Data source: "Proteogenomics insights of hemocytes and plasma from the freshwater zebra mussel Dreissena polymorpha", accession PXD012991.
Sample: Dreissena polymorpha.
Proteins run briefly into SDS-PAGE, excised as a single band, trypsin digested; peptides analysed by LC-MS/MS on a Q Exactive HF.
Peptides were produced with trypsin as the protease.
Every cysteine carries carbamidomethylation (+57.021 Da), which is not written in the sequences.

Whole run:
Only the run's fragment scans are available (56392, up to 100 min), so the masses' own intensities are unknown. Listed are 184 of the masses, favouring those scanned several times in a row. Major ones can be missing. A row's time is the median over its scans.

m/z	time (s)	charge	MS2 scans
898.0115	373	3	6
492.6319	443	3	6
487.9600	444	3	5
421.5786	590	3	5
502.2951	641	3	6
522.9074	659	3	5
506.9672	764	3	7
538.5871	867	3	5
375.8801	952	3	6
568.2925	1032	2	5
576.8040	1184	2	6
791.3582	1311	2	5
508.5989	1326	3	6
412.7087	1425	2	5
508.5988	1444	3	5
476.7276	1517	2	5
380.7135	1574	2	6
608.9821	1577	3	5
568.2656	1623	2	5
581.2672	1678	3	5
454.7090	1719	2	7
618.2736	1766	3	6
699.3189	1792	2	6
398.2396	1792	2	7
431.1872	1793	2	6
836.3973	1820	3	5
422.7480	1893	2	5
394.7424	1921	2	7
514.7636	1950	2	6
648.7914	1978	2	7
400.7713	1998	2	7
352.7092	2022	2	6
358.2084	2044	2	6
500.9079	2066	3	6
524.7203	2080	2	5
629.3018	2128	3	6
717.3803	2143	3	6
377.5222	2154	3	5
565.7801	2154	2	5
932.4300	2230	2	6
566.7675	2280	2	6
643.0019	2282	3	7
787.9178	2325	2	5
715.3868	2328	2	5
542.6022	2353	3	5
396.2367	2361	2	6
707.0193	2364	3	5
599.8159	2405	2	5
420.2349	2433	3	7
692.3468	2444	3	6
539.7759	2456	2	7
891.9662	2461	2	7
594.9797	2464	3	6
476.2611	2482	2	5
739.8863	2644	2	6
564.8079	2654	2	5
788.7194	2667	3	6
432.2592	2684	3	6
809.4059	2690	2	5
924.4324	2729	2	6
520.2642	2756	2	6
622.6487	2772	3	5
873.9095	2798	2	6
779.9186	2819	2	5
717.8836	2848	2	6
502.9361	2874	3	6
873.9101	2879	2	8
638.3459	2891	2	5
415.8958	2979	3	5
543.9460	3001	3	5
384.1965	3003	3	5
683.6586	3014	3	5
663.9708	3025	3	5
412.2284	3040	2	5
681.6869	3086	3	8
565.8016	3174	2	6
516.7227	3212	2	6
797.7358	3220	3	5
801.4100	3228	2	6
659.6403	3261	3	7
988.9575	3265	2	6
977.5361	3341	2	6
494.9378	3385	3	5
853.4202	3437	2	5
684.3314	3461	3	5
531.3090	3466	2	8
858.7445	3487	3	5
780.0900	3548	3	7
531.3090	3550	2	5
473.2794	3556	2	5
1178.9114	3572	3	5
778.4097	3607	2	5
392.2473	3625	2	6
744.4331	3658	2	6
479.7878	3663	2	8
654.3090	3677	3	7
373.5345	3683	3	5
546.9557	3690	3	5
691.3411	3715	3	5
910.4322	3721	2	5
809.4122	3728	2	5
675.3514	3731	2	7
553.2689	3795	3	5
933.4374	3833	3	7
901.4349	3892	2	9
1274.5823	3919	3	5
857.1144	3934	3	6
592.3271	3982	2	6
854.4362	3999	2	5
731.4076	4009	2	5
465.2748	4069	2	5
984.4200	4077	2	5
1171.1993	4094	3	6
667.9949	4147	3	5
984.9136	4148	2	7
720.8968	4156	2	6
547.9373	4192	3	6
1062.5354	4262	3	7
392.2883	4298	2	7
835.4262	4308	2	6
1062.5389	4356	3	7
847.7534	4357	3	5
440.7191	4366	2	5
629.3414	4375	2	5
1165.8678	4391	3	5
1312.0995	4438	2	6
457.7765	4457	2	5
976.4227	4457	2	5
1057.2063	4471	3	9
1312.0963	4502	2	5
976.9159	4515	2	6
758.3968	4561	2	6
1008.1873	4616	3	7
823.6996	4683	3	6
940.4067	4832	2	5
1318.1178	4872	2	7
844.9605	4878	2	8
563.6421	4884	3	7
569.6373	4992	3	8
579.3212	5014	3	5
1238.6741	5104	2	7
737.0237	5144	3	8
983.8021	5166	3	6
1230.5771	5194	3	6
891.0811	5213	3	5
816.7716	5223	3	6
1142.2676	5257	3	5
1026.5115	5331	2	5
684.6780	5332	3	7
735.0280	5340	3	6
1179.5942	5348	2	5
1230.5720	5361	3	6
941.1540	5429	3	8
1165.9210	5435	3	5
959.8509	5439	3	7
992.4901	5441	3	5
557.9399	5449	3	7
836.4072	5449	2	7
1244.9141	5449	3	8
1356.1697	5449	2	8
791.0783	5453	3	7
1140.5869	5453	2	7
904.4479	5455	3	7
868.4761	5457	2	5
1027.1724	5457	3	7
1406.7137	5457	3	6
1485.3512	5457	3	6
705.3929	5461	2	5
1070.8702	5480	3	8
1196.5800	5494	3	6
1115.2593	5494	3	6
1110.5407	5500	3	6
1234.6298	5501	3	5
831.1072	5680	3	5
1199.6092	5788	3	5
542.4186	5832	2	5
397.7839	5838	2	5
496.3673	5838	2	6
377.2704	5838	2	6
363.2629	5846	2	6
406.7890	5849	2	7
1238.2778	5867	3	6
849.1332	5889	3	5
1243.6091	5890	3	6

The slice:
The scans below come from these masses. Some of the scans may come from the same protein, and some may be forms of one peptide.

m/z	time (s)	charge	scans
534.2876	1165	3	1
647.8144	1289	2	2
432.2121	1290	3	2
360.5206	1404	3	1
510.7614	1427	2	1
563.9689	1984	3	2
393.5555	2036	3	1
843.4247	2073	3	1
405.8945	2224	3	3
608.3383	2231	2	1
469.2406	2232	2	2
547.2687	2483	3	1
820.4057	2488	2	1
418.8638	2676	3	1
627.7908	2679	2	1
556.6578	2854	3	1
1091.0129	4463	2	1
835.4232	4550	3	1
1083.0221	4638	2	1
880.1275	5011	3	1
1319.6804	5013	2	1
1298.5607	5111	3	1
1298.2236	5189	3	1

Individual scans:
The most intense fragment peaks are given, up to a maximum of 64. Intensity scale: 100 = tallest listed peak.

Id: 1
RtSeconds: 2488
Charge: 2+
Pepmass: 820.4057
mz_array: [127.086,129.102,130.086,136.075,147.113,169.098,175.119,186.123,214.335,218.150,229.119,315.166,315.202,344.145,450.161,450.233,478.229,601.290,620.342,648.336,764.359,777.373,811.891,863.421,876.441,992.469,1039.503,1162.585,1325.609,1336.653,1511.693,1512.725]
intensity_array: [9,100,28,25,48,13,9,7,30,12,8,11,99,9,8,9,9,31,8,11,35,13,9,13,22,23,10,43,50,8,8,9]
What each peak is:
y1-H2O	129.102
y3	315.202
b12	1325.609
y1	147.113
y11	1162.585
y7	764.359
y6	601.290
y1-NH3	130.086
immonium Y	136.075
y9	992.469
b8	876.441
b7	777.373
b2-NH3	169.098
y8	863.421
y2	218.150
b3	315.166
b6	648.336
b9	1039.503
parent-NH3^2	811.891
b4	478.229
a4	450.233
internal EV	229.119
y14	1511.693
a6	620.342
internal YGND	450.161
b2	186.123
Peptide call: KGEYGLEVYGNDPAK
Match probability: 99%
Also possible: none

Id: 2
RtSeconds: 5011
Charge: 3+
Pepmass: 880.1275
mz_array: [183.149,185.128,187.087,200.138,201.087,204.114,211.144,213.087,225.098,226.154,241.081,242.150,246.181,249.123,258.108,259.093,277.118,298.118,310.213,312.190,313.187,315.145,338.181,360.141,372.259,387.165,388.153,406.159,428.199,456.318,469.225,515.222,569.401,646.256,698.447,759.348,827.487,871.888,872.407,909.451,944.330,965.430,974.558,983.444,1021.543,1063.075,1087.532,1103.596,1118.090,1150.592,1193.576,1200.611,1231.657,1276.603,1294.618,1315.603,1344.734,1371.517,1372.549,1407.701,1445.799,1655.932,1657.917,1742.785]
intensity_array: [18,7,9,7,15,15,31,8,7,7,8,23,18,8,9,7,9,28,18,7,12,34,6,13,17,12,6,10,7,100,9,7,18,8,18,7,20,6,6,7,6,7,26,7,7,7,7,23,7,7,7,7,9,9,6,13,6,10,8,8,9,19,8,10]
What each peak is:
y4	456.318
internal WQ	315.145
internal PL	211.144
y8	974.558
y9	1103.596
internal LQ	242.150
y7	827.487
y14	1655.932
y2	246.181
internal PLV	310.213
y5	569.401
y6	698.447
internal PL-CO	183.149
b2	201.087
b3	387.165
internal EFE	406.159
internal MLSH	469.225
internal EF	277.118
y12	1445.799
b11-H2O	1276.603
internal QE	258.108
y10	1231.657
internal EF-CO	249.123
b5	646.256
internal EE-H2O	241.081
b12	1407.701
b8	983.444
internal EE	259.093
b6	759.348
internal SH	225.098
b8-H2O	965.430
y19-NH3^2	1118.090
b4	515.222
b10	1193.576
internal PLT	312.190
internal EFE-H2O	388.153
y11	1344.734
internal LSH	338.181
b11	1294.618
Peptide call: AEWQMLSHPLTLQEFEELPLVK
Match probability: 99%
Also possible: none

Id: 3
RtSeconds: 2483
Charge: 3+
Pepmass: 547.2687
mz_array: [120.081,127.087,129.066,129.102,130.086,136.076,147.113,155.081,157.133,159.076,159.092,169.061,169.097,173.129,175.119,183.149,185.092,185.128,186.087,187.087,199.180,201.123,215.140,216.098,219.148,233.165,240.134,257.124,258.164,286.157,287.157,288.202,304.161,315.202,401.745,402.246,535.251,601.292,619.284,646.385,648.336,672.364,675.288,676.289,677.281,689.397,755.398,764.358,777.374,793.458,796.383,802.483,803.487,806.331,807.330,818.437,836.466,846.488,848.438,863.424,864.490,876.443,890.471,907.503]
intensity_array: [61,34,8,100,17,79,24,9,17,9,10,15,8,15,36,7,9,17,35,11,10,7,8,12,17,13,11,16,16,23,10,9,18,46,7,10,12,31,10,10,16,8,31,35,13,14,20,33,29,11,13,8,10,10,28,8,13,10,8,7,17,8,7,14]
Same neutral mass as scan 1, in a different charge state and at about the same time. Shared peaks include scan 1's b6, b7, b8, y1, y3, y6, y7 and y8.
What each peak is:
y1-H2O	129.102
immonium Y	136.076
y3	315.202
y7	764.358
y6	601.292
b7	777.374
y1	147.113
y1-NH3	130.086
b6	648.336
b5	535.251
b8	876.443
b2-NH3	169.097
y2-NH3	201.123
y8	863.424
Peptide call: KGEYGLEVYGNDPAK
Match probability: 99%
Also possible: none

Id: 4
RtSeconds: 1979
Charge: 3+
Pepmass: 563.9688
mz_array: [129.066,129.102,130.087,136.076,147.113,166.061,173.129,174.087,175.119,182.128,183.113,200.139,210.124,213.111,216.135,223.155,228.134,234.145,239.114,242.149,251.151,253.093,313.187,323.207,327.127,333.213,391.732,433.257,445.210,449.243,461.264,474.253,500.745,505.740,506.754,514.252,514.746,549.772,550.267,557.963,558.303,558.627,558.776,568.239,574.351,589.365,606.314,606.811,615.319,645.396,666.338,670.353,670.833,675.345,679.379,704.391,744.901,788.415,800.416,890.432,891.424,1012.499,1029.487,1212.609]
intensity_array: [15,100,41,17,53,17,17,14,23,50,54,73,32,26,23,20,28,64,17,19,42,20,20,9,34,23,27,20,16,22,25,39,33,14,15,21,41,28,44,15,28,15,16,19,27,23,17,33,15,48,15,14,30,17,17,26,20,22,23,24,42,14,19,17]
What each peak is:
y1-H2O	129.102
a2	200.139
y2	234.145
y1	147.113
y6	645.396
b10-NH3^2	550.267
internal LH	251.151
b8-NH3	891.424
y1-NH3	130.087
b9-NH3^2	514.746
y11^2	606.811
b2-H2O	210.124
b12-NH3^2	670.833
parent-NH3^3	558.303
b2	228.134
b10-H2O^2	549.772
y7^2	391.732
y5	574.351
y4	461.264
b8-H2O	890.432
y3	333.213
y2-H2O	216.135
y8^2	449.243
b9-H2O^2	514.252
internal AIQ	313.187
internal DH	253.093
internal LH-CO	223.155
internal IQ	242.149
b11-H2O^2	606.314
y12^2	675.345
y11	1212.609
internal HT	239.114
b10^2	558.776
parent-H2O^3	557.963
b11^2	615.319
y9^2	506.754
y12-H2O^2	666.338
b12-H2O^2	670.353
y9	1012.499
b3-H2O	323.207
Peptide call: QVLHTVDDHAIQVSK
Match probability: 99%
Also possible: none

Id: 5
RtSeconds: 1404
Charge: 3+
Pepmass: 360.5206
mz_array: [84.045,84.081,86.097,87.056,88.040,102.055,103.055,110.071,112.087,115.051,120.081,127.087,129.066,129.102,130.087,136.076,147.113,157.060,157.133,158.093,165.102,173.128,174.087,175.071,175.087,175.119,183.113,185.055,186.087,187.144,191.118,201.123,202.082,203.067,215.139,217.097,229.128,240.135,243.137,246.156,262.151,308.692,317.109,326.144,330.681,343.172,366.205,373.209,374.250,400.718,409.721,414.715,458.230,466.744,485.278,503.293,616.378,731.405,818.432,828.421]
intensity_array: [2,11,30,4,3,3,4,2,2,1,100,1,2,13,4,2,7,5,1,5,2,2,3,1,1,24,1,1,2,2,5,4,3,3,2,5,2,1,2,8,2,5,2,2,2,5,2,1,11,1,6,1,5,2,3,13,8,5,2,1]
What each peak is:
immonium F	120.081
immonium L/I	86.097
y1	175.119
y4	503.293
y3	374.250
immonium K-NH3	84.081
y2	246.156
y5	616.378
y7^2	409.721
y5^2	308.692
y6	731.405
y1-NH3	158.093
y8-NH3^2	458.230
immonium N	87.056
y4-H2O	485.278
internal NS	202.082
internal SD	203.067
immonium E	102.055
immonium D	88.040
internal NS-CO	174.087
y6^2	366.205
immonium E-H2O	84.045
y2-NH3	229.128
y7	818.432
y8^2	466.744
immonium R-NH3	112.087
internal NSD	317.109
internal SD-H2O	185.055
y7-H2O^2	400.718
internal SD-CO	175.071
Peptide call: FNSDLEKAR
Match probability: 99%
Also possible: none

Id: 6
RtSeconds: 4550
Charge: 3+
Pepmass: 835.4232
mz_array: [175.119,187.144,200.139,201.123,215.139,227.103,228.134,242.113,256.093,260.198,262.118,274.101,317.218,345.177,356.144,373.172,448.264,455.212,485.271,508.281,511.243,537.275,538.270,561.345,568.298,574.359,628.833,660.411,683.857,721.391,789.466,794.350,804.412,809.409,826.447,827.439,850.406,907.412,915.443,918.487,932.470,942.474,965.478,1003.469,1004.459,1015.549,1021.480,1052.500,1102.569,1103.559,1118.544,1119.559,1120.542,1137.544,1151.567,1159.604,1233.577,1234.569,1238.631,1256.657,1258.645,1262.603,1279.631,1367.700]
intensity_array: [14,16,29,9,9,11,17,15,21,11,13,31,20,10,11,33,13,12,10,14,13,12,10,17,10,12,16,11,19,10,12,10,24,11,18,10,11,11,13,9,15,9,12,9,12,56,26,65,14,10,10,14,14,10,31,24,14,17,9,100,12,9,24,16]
What each peak is:
y12	1256.657
y9	1015.549
a2	200.139
b9	1021.480
y11	1159.604
y3	317.218
y13-H2O^2	683.857
y5	561.345
b2	228.134
y12^2	628.833
y13-NH3	1367.700
internal PGS	242.113
b10	1120.542
y10	1102.569
y9^2	508.281
b9^2	511.243
internal FN	262.118
y4	448.264
internal PEEV	455.212
b9-NH3	1004.459
internal PEE	356.144
b7	850.406
y6	660.411
y2	260.198
internal PE	227.103
b4	485.271
internal PEEVL	568.298
b9-H2O	1003.469
y8	918.487
Peptide call: NLKEMSFNGVQPGSPEEVLMGLK
Match probability: 99%
Also possible: none
Likely co-fragmented peptide: AETQKDSFFTIDWQDDGTVGIK [z=3] - y6 574.359, y8 804.412, b8 907.412, y9 932.470, y10 1118.544, y11 1233.577

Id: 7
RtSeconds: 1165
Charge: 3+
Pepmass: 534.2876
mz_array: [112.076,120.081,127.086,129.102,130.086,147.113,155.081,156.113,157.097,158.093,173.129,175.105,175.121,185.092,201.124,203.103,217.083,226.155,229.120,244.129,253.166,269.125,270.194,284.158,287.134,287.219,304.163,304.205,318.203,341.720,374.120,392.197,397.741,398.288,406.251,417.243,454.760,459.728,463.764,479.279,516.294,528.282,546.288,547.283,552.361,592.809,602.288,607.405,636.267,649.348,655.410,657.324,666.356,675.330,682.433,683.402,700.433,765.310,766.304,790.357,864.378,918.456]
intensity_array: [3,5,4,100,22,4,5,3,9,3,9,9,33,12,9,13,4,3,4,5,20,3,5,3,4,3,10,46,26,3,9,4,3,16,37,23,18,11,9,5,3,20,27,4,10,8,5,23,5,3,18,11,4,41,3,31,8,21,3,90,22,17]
What each peak is:
y6	790.357
y5	675.330
b7^2	406.251
y1	175.121
b6	683.402
y4	546.288
y3	417.243
b2-NH3	253.166
b9^2	528.282
b8-H2O^2	454.760
a6	655.410
y7	918.456
b3	398.288
y5-H2O	657.324
y7^2	459.728
y2	304.163
b5	552.361
internal DEE	374.120
b8^2	463.764
b10^2	592.809
b2	270.194
y10^2	602.288
internal KD	244.129
internal PG	155.081
b2-NH3^2	127.086
y2-NH3	287.134
b11^2	649.348
y1-NH3	158.093
b7-NH3^2	397.741
internal KP	226.155
Peptide call: LRKPGMKDEELER
Match probability: 99%
Also possible: none
Likely co-fragmented peptide: TTVEDENMK [z=2] - y1 147.113, b2 203.103, y3 392.197, y5 636.267, y6 765.310, y7 864.378

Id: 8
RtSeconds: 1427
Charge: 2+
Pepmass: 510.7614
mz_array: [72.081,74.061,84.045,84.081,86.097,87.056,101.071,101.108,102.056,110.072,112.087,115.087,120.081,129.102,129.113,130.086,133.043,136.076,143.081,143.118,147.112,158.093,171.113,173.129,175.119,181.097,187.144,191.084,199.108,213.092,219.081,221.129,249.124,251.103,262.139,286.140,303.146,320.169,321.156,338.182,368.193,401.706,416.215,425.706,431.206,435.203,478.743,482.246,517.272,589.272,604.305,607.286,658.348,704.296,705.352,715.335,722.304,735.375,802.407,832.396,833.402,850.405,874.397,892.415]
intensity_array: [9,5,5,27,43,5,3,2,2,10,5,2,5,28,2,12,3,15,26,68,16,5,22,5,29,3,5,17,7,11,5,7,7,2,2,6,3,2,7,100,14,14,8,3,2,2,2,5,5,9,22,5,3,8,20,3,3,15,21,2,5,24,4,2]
What each peak is:
a2	143.118
immonium L/I	86.097
y1-H2O	129.102
immonium K-NH3	84.081
y7	850.405
b2	171.113
y1	147.112
immonium Y	136.076
y6	735.375
y6^2	368.193
y1-NH3	130.086
y4	416.215
b3	286.140
immonium R-NH3	112.087
y8^2	482.246
b8	874.397
y7^2	425.706
y2	262.139
y7-H2O	832.396
immonium R	129.113
immonium K	101.108
Peptide call: GLDYRPGDK
Match probability: 99%
Also possible: none

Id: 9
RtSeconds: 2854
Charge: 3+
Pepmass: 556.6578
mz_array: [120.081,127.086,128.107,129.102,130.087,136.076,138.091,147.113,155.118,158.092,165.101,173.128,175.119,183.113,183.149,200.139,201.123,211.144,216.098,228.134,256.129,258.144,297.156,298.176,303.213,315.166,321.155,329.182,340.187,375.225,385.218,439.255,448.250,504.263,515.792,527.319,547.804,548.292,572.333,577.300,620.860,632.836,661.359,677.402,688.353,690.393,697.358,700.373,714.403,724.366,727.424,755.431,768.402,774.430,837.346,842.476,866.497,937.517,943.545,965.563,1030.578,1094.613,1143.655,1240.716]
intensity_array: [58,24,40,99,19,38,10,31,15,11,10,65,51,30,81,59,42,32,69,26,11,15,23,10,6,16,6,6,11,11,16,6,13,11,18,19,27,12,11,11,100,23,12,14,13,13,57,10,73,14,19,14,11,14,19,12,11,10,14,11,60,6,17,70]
What each peak is:
y11^2	620.860
y1-H2O	129.102
y6	714.403
y11	1240.716
a2	173.128
y9	1030.578
b2	201.123
y1	147.113
b2-H2O	183.113
b3-H2O	297.156
y1-NH3	130.087
internal PISTK	527.319
y9^2	515.792
y10	1143.655
b3	315.166
y2-H2O	258.144
y8	943.545
y12^2	677.402
y3	375.225
y10^2	572.333
y4	504.263
internal PIE	340.187
internal PIS	298.176
internal TNI	329.182
internal PIEV	439.255
Peptide call: VTNIPISTKPIEVEK
Match probability: 99%
Also possible: none

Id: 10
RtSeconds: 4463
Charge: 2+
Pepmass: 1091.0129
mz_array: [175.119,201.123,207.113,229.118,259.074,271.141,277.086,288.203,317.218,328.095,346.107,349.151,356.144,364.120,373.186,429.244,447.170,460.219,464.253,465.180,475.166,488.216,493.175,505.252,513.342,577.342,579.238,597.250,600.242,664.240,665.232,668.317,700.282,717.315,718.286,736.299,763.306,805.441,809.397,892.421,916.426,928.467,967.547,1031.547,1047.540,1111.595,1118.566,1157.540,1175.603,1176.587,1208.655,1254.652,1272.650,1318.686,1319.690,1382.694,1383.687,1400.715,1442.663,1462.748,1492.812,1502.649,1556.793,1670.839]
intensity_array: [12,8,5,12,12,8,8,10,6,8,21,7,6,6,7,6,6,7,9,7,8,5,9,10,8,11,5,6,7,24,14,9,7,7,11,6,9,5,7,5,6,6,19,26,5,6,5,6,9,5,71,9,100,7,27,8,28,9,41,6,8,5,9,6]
What each peak is:
y12	1272.650
y12-CH4SO	1208.655
y13-NH3	1383.687
y9	1031.547
b6-H2O	664.240
b3-H2O	346.107
y9-CH4SO	967.547
b6-NH3	665.232
b2-H2O	259.074
internal EV	229.118
y5	577.342
y12-H2O	1254.652
b4-H2O	493.175
b7-H2O	763.306
y11	1175.603
y13	1400.715
y15	1556.793
y4	464.253
y5-CH4SO	513.342
y13-H2O	1382.694
internal NGV	271.141
b2	277.086
internal EV-CO	201.123
internal SFN	349.151
y11-CH4SO	1111.595
b3	364.120
internal PGSPEE	597.250
y3	317.218
internal PEE	356.144
y16	1670.839
y10	1118.566
y7	805.441
Peptide call: EM(ox)SFNGVQPGSPEEVLM(ox)GLK
Match probability: 99%
Also possible: none

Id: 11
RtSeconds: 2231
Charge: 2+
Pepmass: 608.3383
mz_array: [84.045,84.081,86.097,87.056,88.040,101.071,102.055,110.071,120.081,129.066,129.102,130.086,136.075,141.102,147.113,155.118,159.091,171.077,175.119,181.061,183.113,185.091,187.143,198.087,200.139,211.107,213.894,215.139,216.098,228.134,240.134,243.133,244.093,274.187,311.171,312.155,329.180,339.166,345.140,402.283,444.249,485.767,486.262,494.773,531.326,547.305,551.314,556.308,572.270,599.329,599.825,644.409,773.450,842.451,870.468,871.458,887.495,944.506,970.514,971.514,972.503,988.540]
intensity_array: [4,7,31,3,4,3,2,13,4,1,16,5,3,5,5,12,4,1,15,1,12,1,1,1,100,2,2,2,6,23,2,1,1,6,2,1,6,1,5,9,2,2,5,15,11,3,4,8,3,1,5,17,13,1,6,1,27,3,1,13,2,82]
What each peak is:
a2	200.139
y8	988.540
immonium L/I	86.097
y7	887.495
b2	228.134
y5	644.409
y8^2	494.773
y1	175.119
y6	773.450
y8-NH3	971.514
y4	531.326
y3	402.283
immonium K-NH3	84.081
b3	329.180
y2	274.187
y7-NH3	870.468
internal TN	216.098
parent-NH3^2	599.825
internal TNE	345.140
y8-NH3^2	486.262
immonium E-H2O	84.045
y9^2	551.314
b5	572.270
a1	87.056
b2-NH3	211.107
y8-H2O^2	485.767
immonium E	102.055
y7^2	444.249
b3-H2O	311.171
internal IT	215.139
parent-H2O^2	599.329
b3-NH3	312.155
internal EI	243.133
internal IT-CO	187.143
internal TN-H2O	198.087
internal NE	244.093
Peptide call: NITNEIEKVR
Match probability: 99%
Also possible: none

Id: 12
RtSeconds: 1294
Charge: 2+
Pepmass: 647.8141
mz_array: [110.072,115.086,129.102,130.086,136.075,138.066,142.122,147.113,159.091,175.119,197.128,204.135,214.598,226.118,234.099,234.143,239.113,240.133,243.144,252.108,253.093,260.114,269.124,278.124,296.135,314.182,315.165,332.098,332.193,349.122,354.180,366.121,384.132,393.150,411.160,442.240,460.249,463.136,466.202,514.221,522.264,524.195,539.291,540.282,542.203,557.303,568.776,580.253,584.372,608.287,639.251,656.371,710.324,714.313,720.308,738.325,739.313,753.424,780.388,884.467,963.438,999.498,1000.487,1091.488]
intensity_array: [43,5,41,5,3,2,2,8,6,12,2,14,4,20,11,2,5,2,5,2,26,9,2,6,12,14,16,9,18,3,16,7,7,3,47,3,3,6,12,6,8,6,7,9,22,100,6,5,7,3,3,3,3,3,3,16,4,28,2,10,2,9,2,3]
What each peak is:
y5	557.303
b4	411.160
immonium H	110.072
y1-H2O	129.102
y7	753.424
internal HD	253.093
b5	542.203
internal PQ	226.118
y3	332.193
y3-NH3	315.165
b7	738.325
y3-H2O	314.182
y2	204.135
b3	296.135
y8	884.467
y5-NH3	540.282
y9	999.498
y1	147.113
internal HDM	384.132
y10^2	568.776
b3-H2O	278.124
b5-H2O	524.195
y1-NH3	130.086
internal TH	239.113
y4	460.249
y6	656.371
b10	1091.488
b4-H2O	393.150
a7	710.324
b6	639.251
y4-H2O	442.240
b7-H2O	720.308
b9	963.438
internal PV	197.128
Peptide call: GTHDMPVPQQGK
Match probability: 99%
Also possible: none

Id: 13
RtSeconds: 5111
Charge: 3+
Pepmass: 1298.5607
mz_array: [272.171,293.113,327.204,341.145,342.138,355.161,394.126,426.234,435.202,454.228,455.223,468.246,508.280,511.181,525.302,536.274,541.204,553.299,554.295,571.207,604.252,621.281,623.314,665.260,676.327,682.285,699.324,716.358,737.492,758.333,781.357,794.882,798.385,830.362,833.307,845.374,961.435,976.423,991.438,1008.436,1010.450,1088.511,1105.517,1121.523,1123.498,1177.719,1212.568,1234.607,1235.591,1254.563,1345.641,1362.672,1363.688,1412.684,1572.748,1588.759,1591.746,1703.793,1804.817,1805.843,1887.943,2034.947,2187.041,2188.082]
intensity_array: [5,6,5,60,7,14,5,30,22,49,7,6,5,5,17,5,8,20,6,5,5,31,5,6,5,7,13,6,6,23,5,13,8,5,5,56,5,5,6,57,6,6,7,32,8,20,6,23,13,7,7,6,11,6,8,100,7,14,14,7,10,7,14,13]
What each peak is:
y12	1588.759
internal PEN	341.145
y7	1008.436
y6	845.374
internal PENL	454.228
y8	1121.523
y4	621.281
y9	1234.607
y5	758.333
y3	435.202
internal PENLV	553.299
y13	1703.793
internal PEQ	355.161
y14	1804.817
b6	699.324
y12^2	794.882
b7	798.385
b6-NH3	682.285
y16-CH4SO	2034.947
y10-NH3	1345.641
y10	1362.672
internal PENLVY	716.358
internal YE	293.113
internal PEQL	468.246
internal NLV	327.204
b7-NH3	781.357
y15^2	976.423
internal YDD	394.126
b8	961.435
y4-NH3	604.252
internal YEYD	571.207
Peptide call: NMPENLVYEYDDFYFM(ox)TDPEQLIYSHWCQK selected as M+2
Match probability: 99%
Also possible: none

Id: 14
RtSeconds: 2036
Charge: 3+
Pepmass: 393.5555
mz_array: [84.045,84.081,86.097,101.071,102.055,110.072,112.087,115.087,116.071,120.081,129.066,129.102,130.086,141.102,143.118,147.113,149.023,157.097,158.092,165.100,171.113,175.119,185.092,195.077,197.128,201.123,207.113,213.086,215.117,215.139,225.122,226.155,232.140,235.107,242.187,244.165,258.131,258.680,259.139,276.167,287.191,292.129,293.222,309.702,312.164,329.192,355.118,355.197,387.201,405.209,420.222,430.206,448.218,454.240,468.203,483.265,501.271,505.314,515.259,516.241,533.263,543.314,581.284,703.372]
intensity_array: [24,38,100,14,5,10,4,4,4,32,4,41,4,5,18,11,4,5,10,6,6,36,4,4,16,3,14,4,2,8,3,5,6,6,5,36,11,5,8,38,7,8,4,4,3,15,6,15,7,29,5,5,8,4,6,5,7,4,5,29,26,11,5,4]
What each peak is:
immonium L/I	86.097
y2	276.167
immonium K-NH3	84.081
y1	175.119
immonium F	120.081
y4-NH3	516.241
y3	405.209
y4	533.263
immonium E-H2O	84.045
internal GL-CO	143.118
internal SF-CO	207.113
immonium Q	101.071
y4-H2O^2	258.131
y1-NH3	158.092
y2-NH3	259.139
internal SFG	292.129
y3-H2O	387.201
internal SF	235.107
internal GL	171.113
immonium E	102.055
b2	242.187
y4-H2O	515.259
internal KSFG	420.222
y6	703.372
immonium R-NH3	112.087
Peptide call: LKSFGLQETR
Match probability: 98%
Also possible: none
Likely co-fragmented peptide: GCHLLVATPGR [z=3] - y2 232.140, y3 329.192, b3 355.118, b4 468.203, b5 581.284

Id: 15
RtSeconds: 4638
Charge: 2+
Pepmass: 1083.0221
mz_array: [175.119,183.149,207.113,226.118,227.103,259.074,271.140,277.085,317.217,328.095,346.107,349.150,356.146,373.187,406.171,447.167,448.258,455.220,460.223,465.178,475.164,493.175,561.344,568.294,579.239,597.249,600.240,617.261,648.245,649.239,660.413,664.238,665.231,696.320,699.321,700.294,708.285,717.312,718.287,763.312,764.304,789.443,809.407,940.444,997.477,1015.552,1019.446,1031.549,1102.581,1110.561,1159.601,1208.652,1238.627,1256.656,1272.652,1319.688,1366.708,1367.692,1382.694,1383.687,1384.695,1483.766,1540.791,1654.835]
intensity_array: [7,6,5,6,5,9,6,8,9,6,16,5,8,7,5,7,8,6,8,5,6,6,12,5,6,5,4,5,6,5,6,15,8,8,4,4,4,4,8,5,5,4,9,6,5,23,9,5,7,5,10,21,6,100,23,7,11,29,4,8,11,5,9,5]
Relative to scan 10, the neutral mass is about 15.98 Da lighter. The peaks in common include scan 10's b2 and y3. Moved by the same mass: scan 10's y7 to 789.443, y9 to 1015.552, y10 to 1102.581, y11 to 1159.601, y12 to 1256.656.
What each peak is:
y12	1256.656
y13-NH3	1367.692
y9	1015.552
b3-H2O	346.107
b6-H2O	664.238
y5	561.344
y13	1384.695
y13-H2O	1366.708
y11	1159.601
b2-H2O	259.074
y3	317.217
y15	1540.791
y4	448.258
b6-NH3	665.231
b2	277.085
internal PEE	356.146
y10	1102.581
internal NGV	271.140
y6	660.413
y12-H2O	1238.627
b4-H2O	493.175
internal QP	226.118
internal SFN	349.150
internal PGSPEE	597.249
b7-H2O	763.312
internal PE	227.103
y16	1654.835
internal PEEVL	568.294
internal SFNG	406.171
b7-NH3	764.304
y14	1483.766
y7	789.443
Peptide call: EM(ox)SFNGVQPGSPEEVLMGLK
Match probability: 99%
Also possible: none

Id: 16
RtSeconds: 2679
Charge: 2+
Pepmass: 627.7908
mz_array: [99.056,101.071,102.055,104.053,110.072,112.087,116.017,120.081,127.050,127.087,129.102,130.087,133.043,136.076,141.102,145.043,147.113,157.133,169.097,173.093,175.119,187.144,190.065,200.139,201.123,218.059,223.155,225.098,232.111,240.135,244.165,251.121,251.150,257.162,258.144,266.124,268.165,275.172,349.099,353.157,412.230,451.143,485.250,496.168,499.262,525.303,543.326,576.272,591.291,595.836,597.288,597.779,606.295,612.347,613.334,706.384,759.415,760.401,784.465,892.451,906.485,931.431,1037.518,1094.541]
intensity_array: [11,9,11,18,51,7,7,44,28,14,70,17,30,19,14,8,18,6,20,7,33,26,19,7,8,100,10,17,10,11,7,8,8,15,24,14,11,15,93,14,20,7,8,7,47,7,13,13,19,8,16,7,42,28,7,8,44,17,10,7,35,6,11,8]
What each peak is:
b2	218.059
b3	349.099
y1-H2O	129.102
immonium H	110.072
y4	499.262
immonium F	120.081
y6	759.415
y7	906.485
a1	133.043
y5	612.347
y2-NH3	258.144
y3	412.230
a2	190.065
y1	147.113
immonium M	104.053
internal SH	225.098
y1-NH3	130.087
y2	275.172
y2-H2O	257.162
internal HQ	266.124
internal SHQ	353.157
y8	1037.518
immonium Q	101.071
internal IS	201.123
y9	1094.541
internal FISH	485.250
b4	496.168
Peptide call: CGMFFISHQK
Match probability: 99%
Also possible: none

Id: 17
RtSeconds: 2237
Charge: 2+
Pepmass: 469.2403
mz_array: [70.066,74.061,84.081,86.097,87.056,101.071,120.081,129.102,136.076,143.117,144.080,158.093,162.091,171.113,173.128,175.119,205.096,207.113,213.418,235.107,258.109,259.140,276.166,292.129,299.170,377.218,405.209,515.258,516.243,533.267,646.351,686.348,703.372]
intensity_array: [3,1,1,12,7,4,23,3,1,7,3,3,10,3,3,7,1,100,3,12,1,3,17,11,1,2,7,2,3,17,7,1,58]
Compared with scan 14, this peptide measures about 241.18 Da lighter. Recurring here: scan 14's y1, y2 and y6.
What each peak is:
a2	207.113
y6	703.372
immonium F	120.081
y2	276.166
b5	533.267
immonium L/I	86.097
b2	235.107
b3	292.129
internal GL-CO	143.117
y1	175.119
b4	405.209
y5	646.351
immonium Q	101.071
y1-NH3	158.093
y2-NH3	259.140
internal GL	171.113
b5-NH3	516.243
b5-H2O	515.258
a4	377.218
y6-NH3	686.348
immonium T	74.061
internal GLQ	299.170
internal FG	205.096
internal QE	258.109
Peptide call: SFGLQETR
Match probability: 99%
Also possible: none

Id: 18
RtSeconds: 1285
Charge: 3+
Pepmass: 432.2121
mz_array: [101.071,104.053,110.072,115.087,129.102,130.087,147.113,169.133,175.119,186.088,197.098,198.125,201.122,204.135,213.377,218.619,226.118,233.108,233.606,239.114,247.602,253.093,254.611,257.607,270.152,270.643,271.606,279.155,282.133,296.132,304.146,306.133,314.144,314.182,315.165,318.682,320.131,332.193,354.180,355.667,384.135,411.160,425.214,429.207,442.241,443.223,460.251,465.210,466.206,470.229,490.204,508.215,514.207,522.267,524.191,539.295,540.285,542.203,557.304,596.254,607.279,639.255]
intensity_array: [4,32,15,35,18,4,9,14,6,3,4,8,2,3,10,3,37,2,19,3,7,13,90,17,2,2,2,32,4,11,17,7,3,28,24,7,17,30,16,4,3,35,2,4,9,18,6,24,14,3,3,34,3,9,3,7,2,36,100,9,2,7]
The same neutral mass as scan 12, at another charge and at about the same time. The peaks in common include that scan's b4, b5, b6, y1, y2, y3, y4 and y5.
What each peak is:
y5	557.304
internal PQ	226.118
b5	542.203
b4	411.160
immonium M	104.053
y5^2	279.155
y3	332.193
y3-H2O	314.182
y3-NH3	315.165
y1-H2O	129.102
y4-NH3	443.223
b6^2	320.131
internal PQQ	354.180
immonium H	110.072
internal HD	253.093
b3	296.132
y1	147.113
y4-H2O	442.241
internal PQ-CO	198.125
b6	639.255
y4	460.251
y1-NH3	130.087
immonium Q	101.071
internal HDM	384.135
y2	204.135
a5	514.207
internal TH	239.114
b5-H2O	524.191
internal QQG	314.144
internal QG	186.088
y5-NH3^2	270.643
b5^2	271.606
Peptide call: GTHDMPVPQQGK
Match probability: 99%
Also possible: none

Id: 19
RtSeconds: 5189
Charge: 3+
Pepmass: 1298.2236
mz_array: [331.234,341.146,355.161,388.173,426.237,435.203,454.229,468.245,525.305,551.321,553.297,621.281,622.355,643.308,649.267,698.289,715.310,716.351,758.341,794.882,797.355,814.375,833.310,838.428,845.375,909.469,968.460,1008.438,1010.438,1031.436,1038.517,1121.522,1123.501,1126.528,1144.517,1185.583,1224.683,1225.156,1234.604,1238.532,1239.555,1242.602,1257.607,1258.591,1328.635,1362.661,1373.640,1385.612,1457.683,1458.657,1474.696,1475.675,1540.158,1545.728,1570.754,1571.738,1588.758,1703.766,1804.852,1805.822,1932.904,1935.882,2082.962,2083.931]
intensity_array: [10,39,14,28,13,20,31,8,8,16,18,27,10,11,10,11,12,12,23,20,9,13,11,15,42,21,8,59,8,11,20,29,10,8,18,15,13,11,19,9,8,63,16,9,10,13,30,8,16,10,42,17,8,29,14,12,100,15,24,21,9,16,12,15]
What each peak is:
y12	1588.758
y7	1008.438
y6	845.375
y11-NH3	1474.696
internal PEN	341.146
internal PENL	454.229
y8	1121.522
y4	621.281
y14	1804.852
y5	758.341
y12^2	794.882
y3	435.203
y9	1234.604
internal PENLV	553.297
y15	1935.882
y13	1703.766
internal PEQ	355.161
y12-H2O	1570.754
b7	814.375
y10	1362.661
y16	2082.962
y12-NH3	1571.738
b6	715.310
b6-NH3	698.289
y17^2	1123.501
b7-NH3	797.355
internal PEQL	468.245
Peptide call: NM(ox)PENLVYEYDDFYFMTDPEQLIYSHWCQK selected as M+1
Match probability: 98%
Also possible: none

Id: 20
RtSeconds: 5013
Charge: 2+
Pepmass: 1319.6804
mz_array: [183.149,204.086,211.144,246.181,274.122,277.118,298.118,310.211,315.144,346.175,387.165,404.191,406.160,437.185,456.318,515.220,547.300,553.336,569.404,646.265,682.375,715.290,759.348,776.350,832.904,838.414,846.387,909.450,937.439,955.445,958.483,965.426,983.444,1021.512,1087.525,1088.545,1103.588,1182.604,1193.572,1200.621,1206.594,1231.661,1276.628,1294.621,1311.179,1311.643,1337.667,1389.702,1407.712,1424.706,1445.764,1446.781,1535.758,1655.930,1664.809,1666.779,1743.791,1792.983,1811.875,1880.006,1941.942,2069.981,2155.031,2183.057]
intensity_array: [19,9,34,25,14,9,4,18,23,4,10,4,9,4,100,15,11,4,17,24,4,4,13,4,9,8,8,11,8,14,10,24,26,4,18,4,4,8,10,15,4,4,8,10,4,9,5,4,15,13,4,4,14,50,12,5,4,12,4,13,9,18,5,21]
The same neutral mass as scan 2, in a different charge state and at about the same time. Shared peaks include scan 2's b11, b12, y2, y4, y5, y9, y10 and y14.
What each peak is:
y4	456.318
y14	1655.930
internal PL	211.144
b8	983.444
y2	246.181
b8-H2O	965.426
b5	646.265
internal WQ	315.144
b18	2183.057
internal PL-CO	183.149
b17	2069.981
internal PLV	310.211
y5	569.404
b4	515.220
b12	1407.712
a8	955.445
b13	1535.758
b6	759.348
y16	1880.006
y15	1792.983
b14	1664.809
b10	1193.572
b3	387.165
b11	1294.621
internal EFE	406.160
internal EF	277.118
b14^2	832.904
b7	846.387
b11-H2O	1276.628
y10	1231.661
internal PLTLQ	553.336
b15	1811.875
internal PLTLQE	682.375
y12	1445.764
parent-NH3^2	1311.179
b12-H2O	1389.702
y9	1103.588
Peptide call: AEWQMLSHPLTLQEFEELPLVK
Match probability: 99%
Also possible: none

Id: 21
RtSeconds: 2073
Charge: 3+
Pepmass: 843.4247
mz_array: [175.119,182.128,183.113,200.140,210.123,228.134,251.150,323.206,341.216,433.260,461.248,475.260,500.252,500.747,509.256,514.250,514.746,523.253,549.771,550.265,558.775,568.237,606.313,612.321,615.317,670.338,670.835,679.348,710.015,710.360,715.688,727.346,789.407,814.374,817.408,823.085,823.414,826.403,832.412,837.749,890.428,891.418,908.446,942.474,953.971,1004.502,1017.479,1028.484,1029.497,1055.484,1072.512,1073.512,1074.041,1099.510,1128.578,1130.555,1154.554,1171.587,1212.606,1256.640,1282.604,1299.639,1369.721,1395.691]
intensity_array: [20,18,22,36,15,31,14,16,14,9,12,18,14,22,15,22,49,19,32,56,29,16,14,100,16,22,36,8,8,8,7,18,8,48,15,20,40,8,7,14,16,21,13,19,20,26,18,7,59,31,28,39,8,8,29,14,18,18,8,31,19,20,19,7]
Relative to scan 4, the neutral mass is about 838.37 Da heavier. Recurring here: that scan's b2, b10^2 and b11^2. Shifted by that mass: scan 4's y2 to 1072.512 (y9 here), y3 to 1171.587 (y10 here), y4 to 1299.639 (y11 here).
What each peak is:
y5	612.321
b10-NH3^2	550.265
b9-NH3^2	514.746
y7	814.374
b12-NH3^2	670.835
a2	200.140
b10-H2O^2	549.771
b2	228.134
y9-NH3	1055.484
b10^2	558.775
y9	1072.512
b9-H2O^2	514.250
b12-H2O^2	670.338
b8-NH3	891.418
y11	1299.639
y1	175.119
y11-NH3	1282.604
b9^2	523.253
y4	475.260
y10	1171.587
y10-NH3	1154.554
y18-NH3^2	1017.479
y6	727.346
b3-H2O	323.206
b8-H2O	890.428
b11^2	615.317
b2-H2O	210.123
internal LH	251.150
b3	341.216
b11-H2O^2	606.313
parent-NH3^3	837.749
b8	908.446
b4-NH3	461.248
b12^2	679.348
b11-NH3	1212.606
b10-NH3	1099.510
b9-NH3	1028.484
y12-NH3	1395.691
Peptide call: QVLHTVDDHAIQVSK(carb)SDHSNVR
Match probability: 80%
Also possible: none of these 20%

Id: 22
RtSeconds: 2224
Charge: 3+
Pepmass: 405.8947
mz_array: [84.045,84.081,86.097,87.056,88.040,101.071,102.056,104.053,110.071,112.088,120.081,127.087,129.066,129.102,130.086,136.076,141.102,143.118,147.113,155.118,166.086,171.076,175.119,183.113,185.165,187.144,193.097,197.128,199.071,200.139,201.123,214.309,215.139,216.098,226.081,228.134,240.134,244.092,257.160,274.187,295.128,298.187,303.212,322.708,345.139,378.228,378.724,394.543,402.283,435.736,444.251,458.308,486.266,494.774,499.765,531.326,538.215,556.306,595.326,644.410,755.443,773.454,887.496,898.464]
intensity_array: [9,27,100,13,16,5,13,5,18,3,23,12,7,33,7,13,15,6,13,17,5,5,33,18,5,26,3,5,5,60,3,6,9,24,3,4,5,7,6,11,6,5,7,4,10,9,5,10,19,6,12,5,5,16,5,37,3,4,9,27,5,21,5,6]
Same neutral mass as scan 11, at another charge and at about the same time. The peaks in common include that scan's y2, y3, y4, y5, y6, y7, y7^2 and y8^2.
What each peak is:
immonium L/I	86.097
a2	200.139
y4	531.326
y1	175.119
y5	644.410
immonium K-NH3	84.081
internal IT-CO	187.144
internal TN	216.098
y6	773.454
y3	402.283
y8^2	494.774
immonium E	102.056
a1	87.056
y7^2	444.251
y2	274.187
internal TNE	345.139
y6-H2O^2	378.228
internal IT	215.139
immonium E-H2O	84.045
internal NE	244.092
y2-NH3	257.160
y7-NH3^2	435.736
y8-NH3^2	486.266
y7	887.496
internal IT-H2O	197.128
y6-H2O	755.443
b2	228.134
y5^2	322.708
immonium R-NH3	112.088
internal NE-H2O	226.081
Peptide call: NITNEIEKVR
Match probability: 99%
Also possible: none

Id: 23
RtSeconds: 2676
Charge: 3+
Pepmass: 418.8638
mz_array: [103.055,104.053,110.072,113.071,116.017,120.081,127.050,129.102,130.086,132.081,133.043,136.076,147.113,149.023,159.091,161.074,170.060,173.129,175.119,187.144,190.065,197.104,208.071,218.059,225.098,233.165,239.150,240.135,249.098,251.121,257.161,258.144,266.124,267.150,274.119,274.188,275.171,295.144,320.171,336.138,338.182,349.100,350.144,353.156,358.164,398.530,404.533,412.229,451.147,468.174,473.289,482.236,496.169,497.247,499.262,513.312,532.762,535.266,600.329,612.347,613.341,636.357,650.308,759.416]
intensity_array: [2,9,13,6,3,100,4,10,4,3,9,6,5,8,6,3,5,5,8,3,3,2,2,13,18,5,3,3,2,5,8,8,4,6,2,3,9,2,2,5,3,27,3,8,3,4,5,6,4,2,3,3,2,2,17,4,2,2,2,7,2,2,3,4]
The same neutral mass as scan 16, in a different charge state and at about the same time. Recurring here: scan 16's b3, b4, y1, y2, y3, y4, y5 and y6.
What each peak is:
immonium F	120.081
b3	349.100
internal SH	225.098
y4	499.262
immonium H	110.072
b2	218.059
y1-H2O	129.102
immonium M	104.053
y2	275.171
a1	133.043
y2-NH3	258.144
y2-H2O	257.161
internal SHQ	353.156
y5	612.347
internal FF-CO	267.150
y3	412.229
internal GMF	336.138
y1	147.113
y6	759.416
internal HQ	266.124
y1-NH3	130.086
internal ISH	338.182
y4-NH3	482.236
a2	190.065
internal ISH-H2O	320.171
internal SH-CO	197.104
internal FF	295.144
b4	496.169
a4	468.174
Peptide call: CGMFFISHQK
Match probability: 99%
Also possible: none

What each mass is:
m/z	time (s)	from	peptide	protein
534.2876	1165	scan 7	LRKPGMKDEELER	Transglutaminase-like domain-containing protein (A0A9D4EVQ6)
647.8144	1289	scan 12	GTHDMPVPQQGK	Transglutaminase-like domain-containing protein (A0A9D4EVQ6)
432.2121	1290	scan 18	GTHDMPVPQQGK	Transglutaminase-like domain-containing protein (A0A9D4EVQ6)
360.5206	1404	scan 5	FNSDLEKAR	Transglutaminase-like domain-containing protein (A0A9D4EVQ6)
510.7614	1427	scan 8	GLDYRPGDK	Transglutaminase-like domain-containing protein (A0A9D4EVQ6)
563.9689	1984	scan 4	QVLHTVDDHAIQVSK	Transglutaminase-like domain-containing protein (A0A9D4EVQ6)
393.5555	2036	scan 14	LKSFGLQETR	Transglutaminase-like domain-containing protein (A0A9D4EVQ6)
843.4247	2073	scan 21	QVLHTVDDHAIQVSK(carb)SDHSNVR (uncertain)	Transglutaminase-like domain-containing protein (A0A9D4EVQ6), if the peptide is right
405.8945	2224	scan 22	NITNEIEKVR	Transglutaminase-like domain-containing protein (A0A9D4EVQ6)
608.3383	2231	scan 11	NITNEIEKVR	Transglutaminase-like domain-containing protein (A0A9D4EVQ6)
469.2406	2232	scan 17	SFGLQETR	Transglutaminase-like domain-containing protein (A0A9D4EVQ6)
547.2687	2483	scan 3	KGEYGLEVYGNDPAK	Transglutaminase-like domain-containing protein (A0A9D4EVQ6)
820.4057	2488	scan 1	KGEYGLEVYGNDPAK	Transglutaminase-like domain-containing protein (A0A9D4EVQ6)
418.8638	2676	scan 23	CGMFFISHQK	Transglutaminase-like domain-containing protein (A0A9D4EVQ6)
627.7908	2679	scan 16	CGMFFISHQK	Transglutaminase-like domain-containing protein (A0A9D4EVQ6)
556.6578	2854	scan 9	VTNIPISTKPIEVEK	Transglutaminase-like domain-containing protein (A0A9D4EVQ6)
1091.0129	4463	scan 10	EM(ox)SFNGVQPGSPEEVLM(ox)GLK	Transglutaminase-like domain-containing protein (A0A9D4EVQ6)
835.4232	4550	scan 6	NLKEMSFNGVQPGSPEEVLMGLK	Transglutaminase-like domain-containing protein (A0A9D4EVQ6)
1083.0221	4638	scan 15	EM(ox)SFNGVQPGSPEEVLMGLK	Transglutaminase-like domain-containing protein (A0A9D4EVQ6)
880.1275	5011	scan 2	AEWQMLSHPLTLQEFEELPLVK	Transglutaminase-like domain-containing protein (A0A9D4EVQ6)
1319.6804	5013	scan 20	AEWQMLSHPLTLQEFEELPLVK	Transglutaminase-like domain-containing protein (A0A9D4EVQ6)
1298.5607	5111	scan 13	NMPENLVYEYDDFYFM(ox)TDPEQLIYSHWCQK selected as M+2	Transglutaminase-like domain-containing protein (A0A9D4EVQ6)
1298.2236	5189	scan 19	NM(ox)PENLVYEYDDFYFMTDPEQLIYSHWCQK selected as M+1	Transglutaminase-like domain-containing protein (A0A9D4EVQ6)

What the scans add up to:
- Scans 1, 2, 3, 4, 5, 6, 7, 8, 9, 10, 11, 12, 13, 14, 15, 16, 17, 18, 19, 20, 22 and 23: 15 peptides of Transglutaminase-like domain-containing protein (DPMN_165243, A0A9D4EVQ6). These scans cover residues 69-77, 139-147, 183-234, 240-249, 290-299, 405-417, 437-451, 568-594, 642-656, 674-683 and 693-715 of its 1299 residues. Scan 21 may belong here too.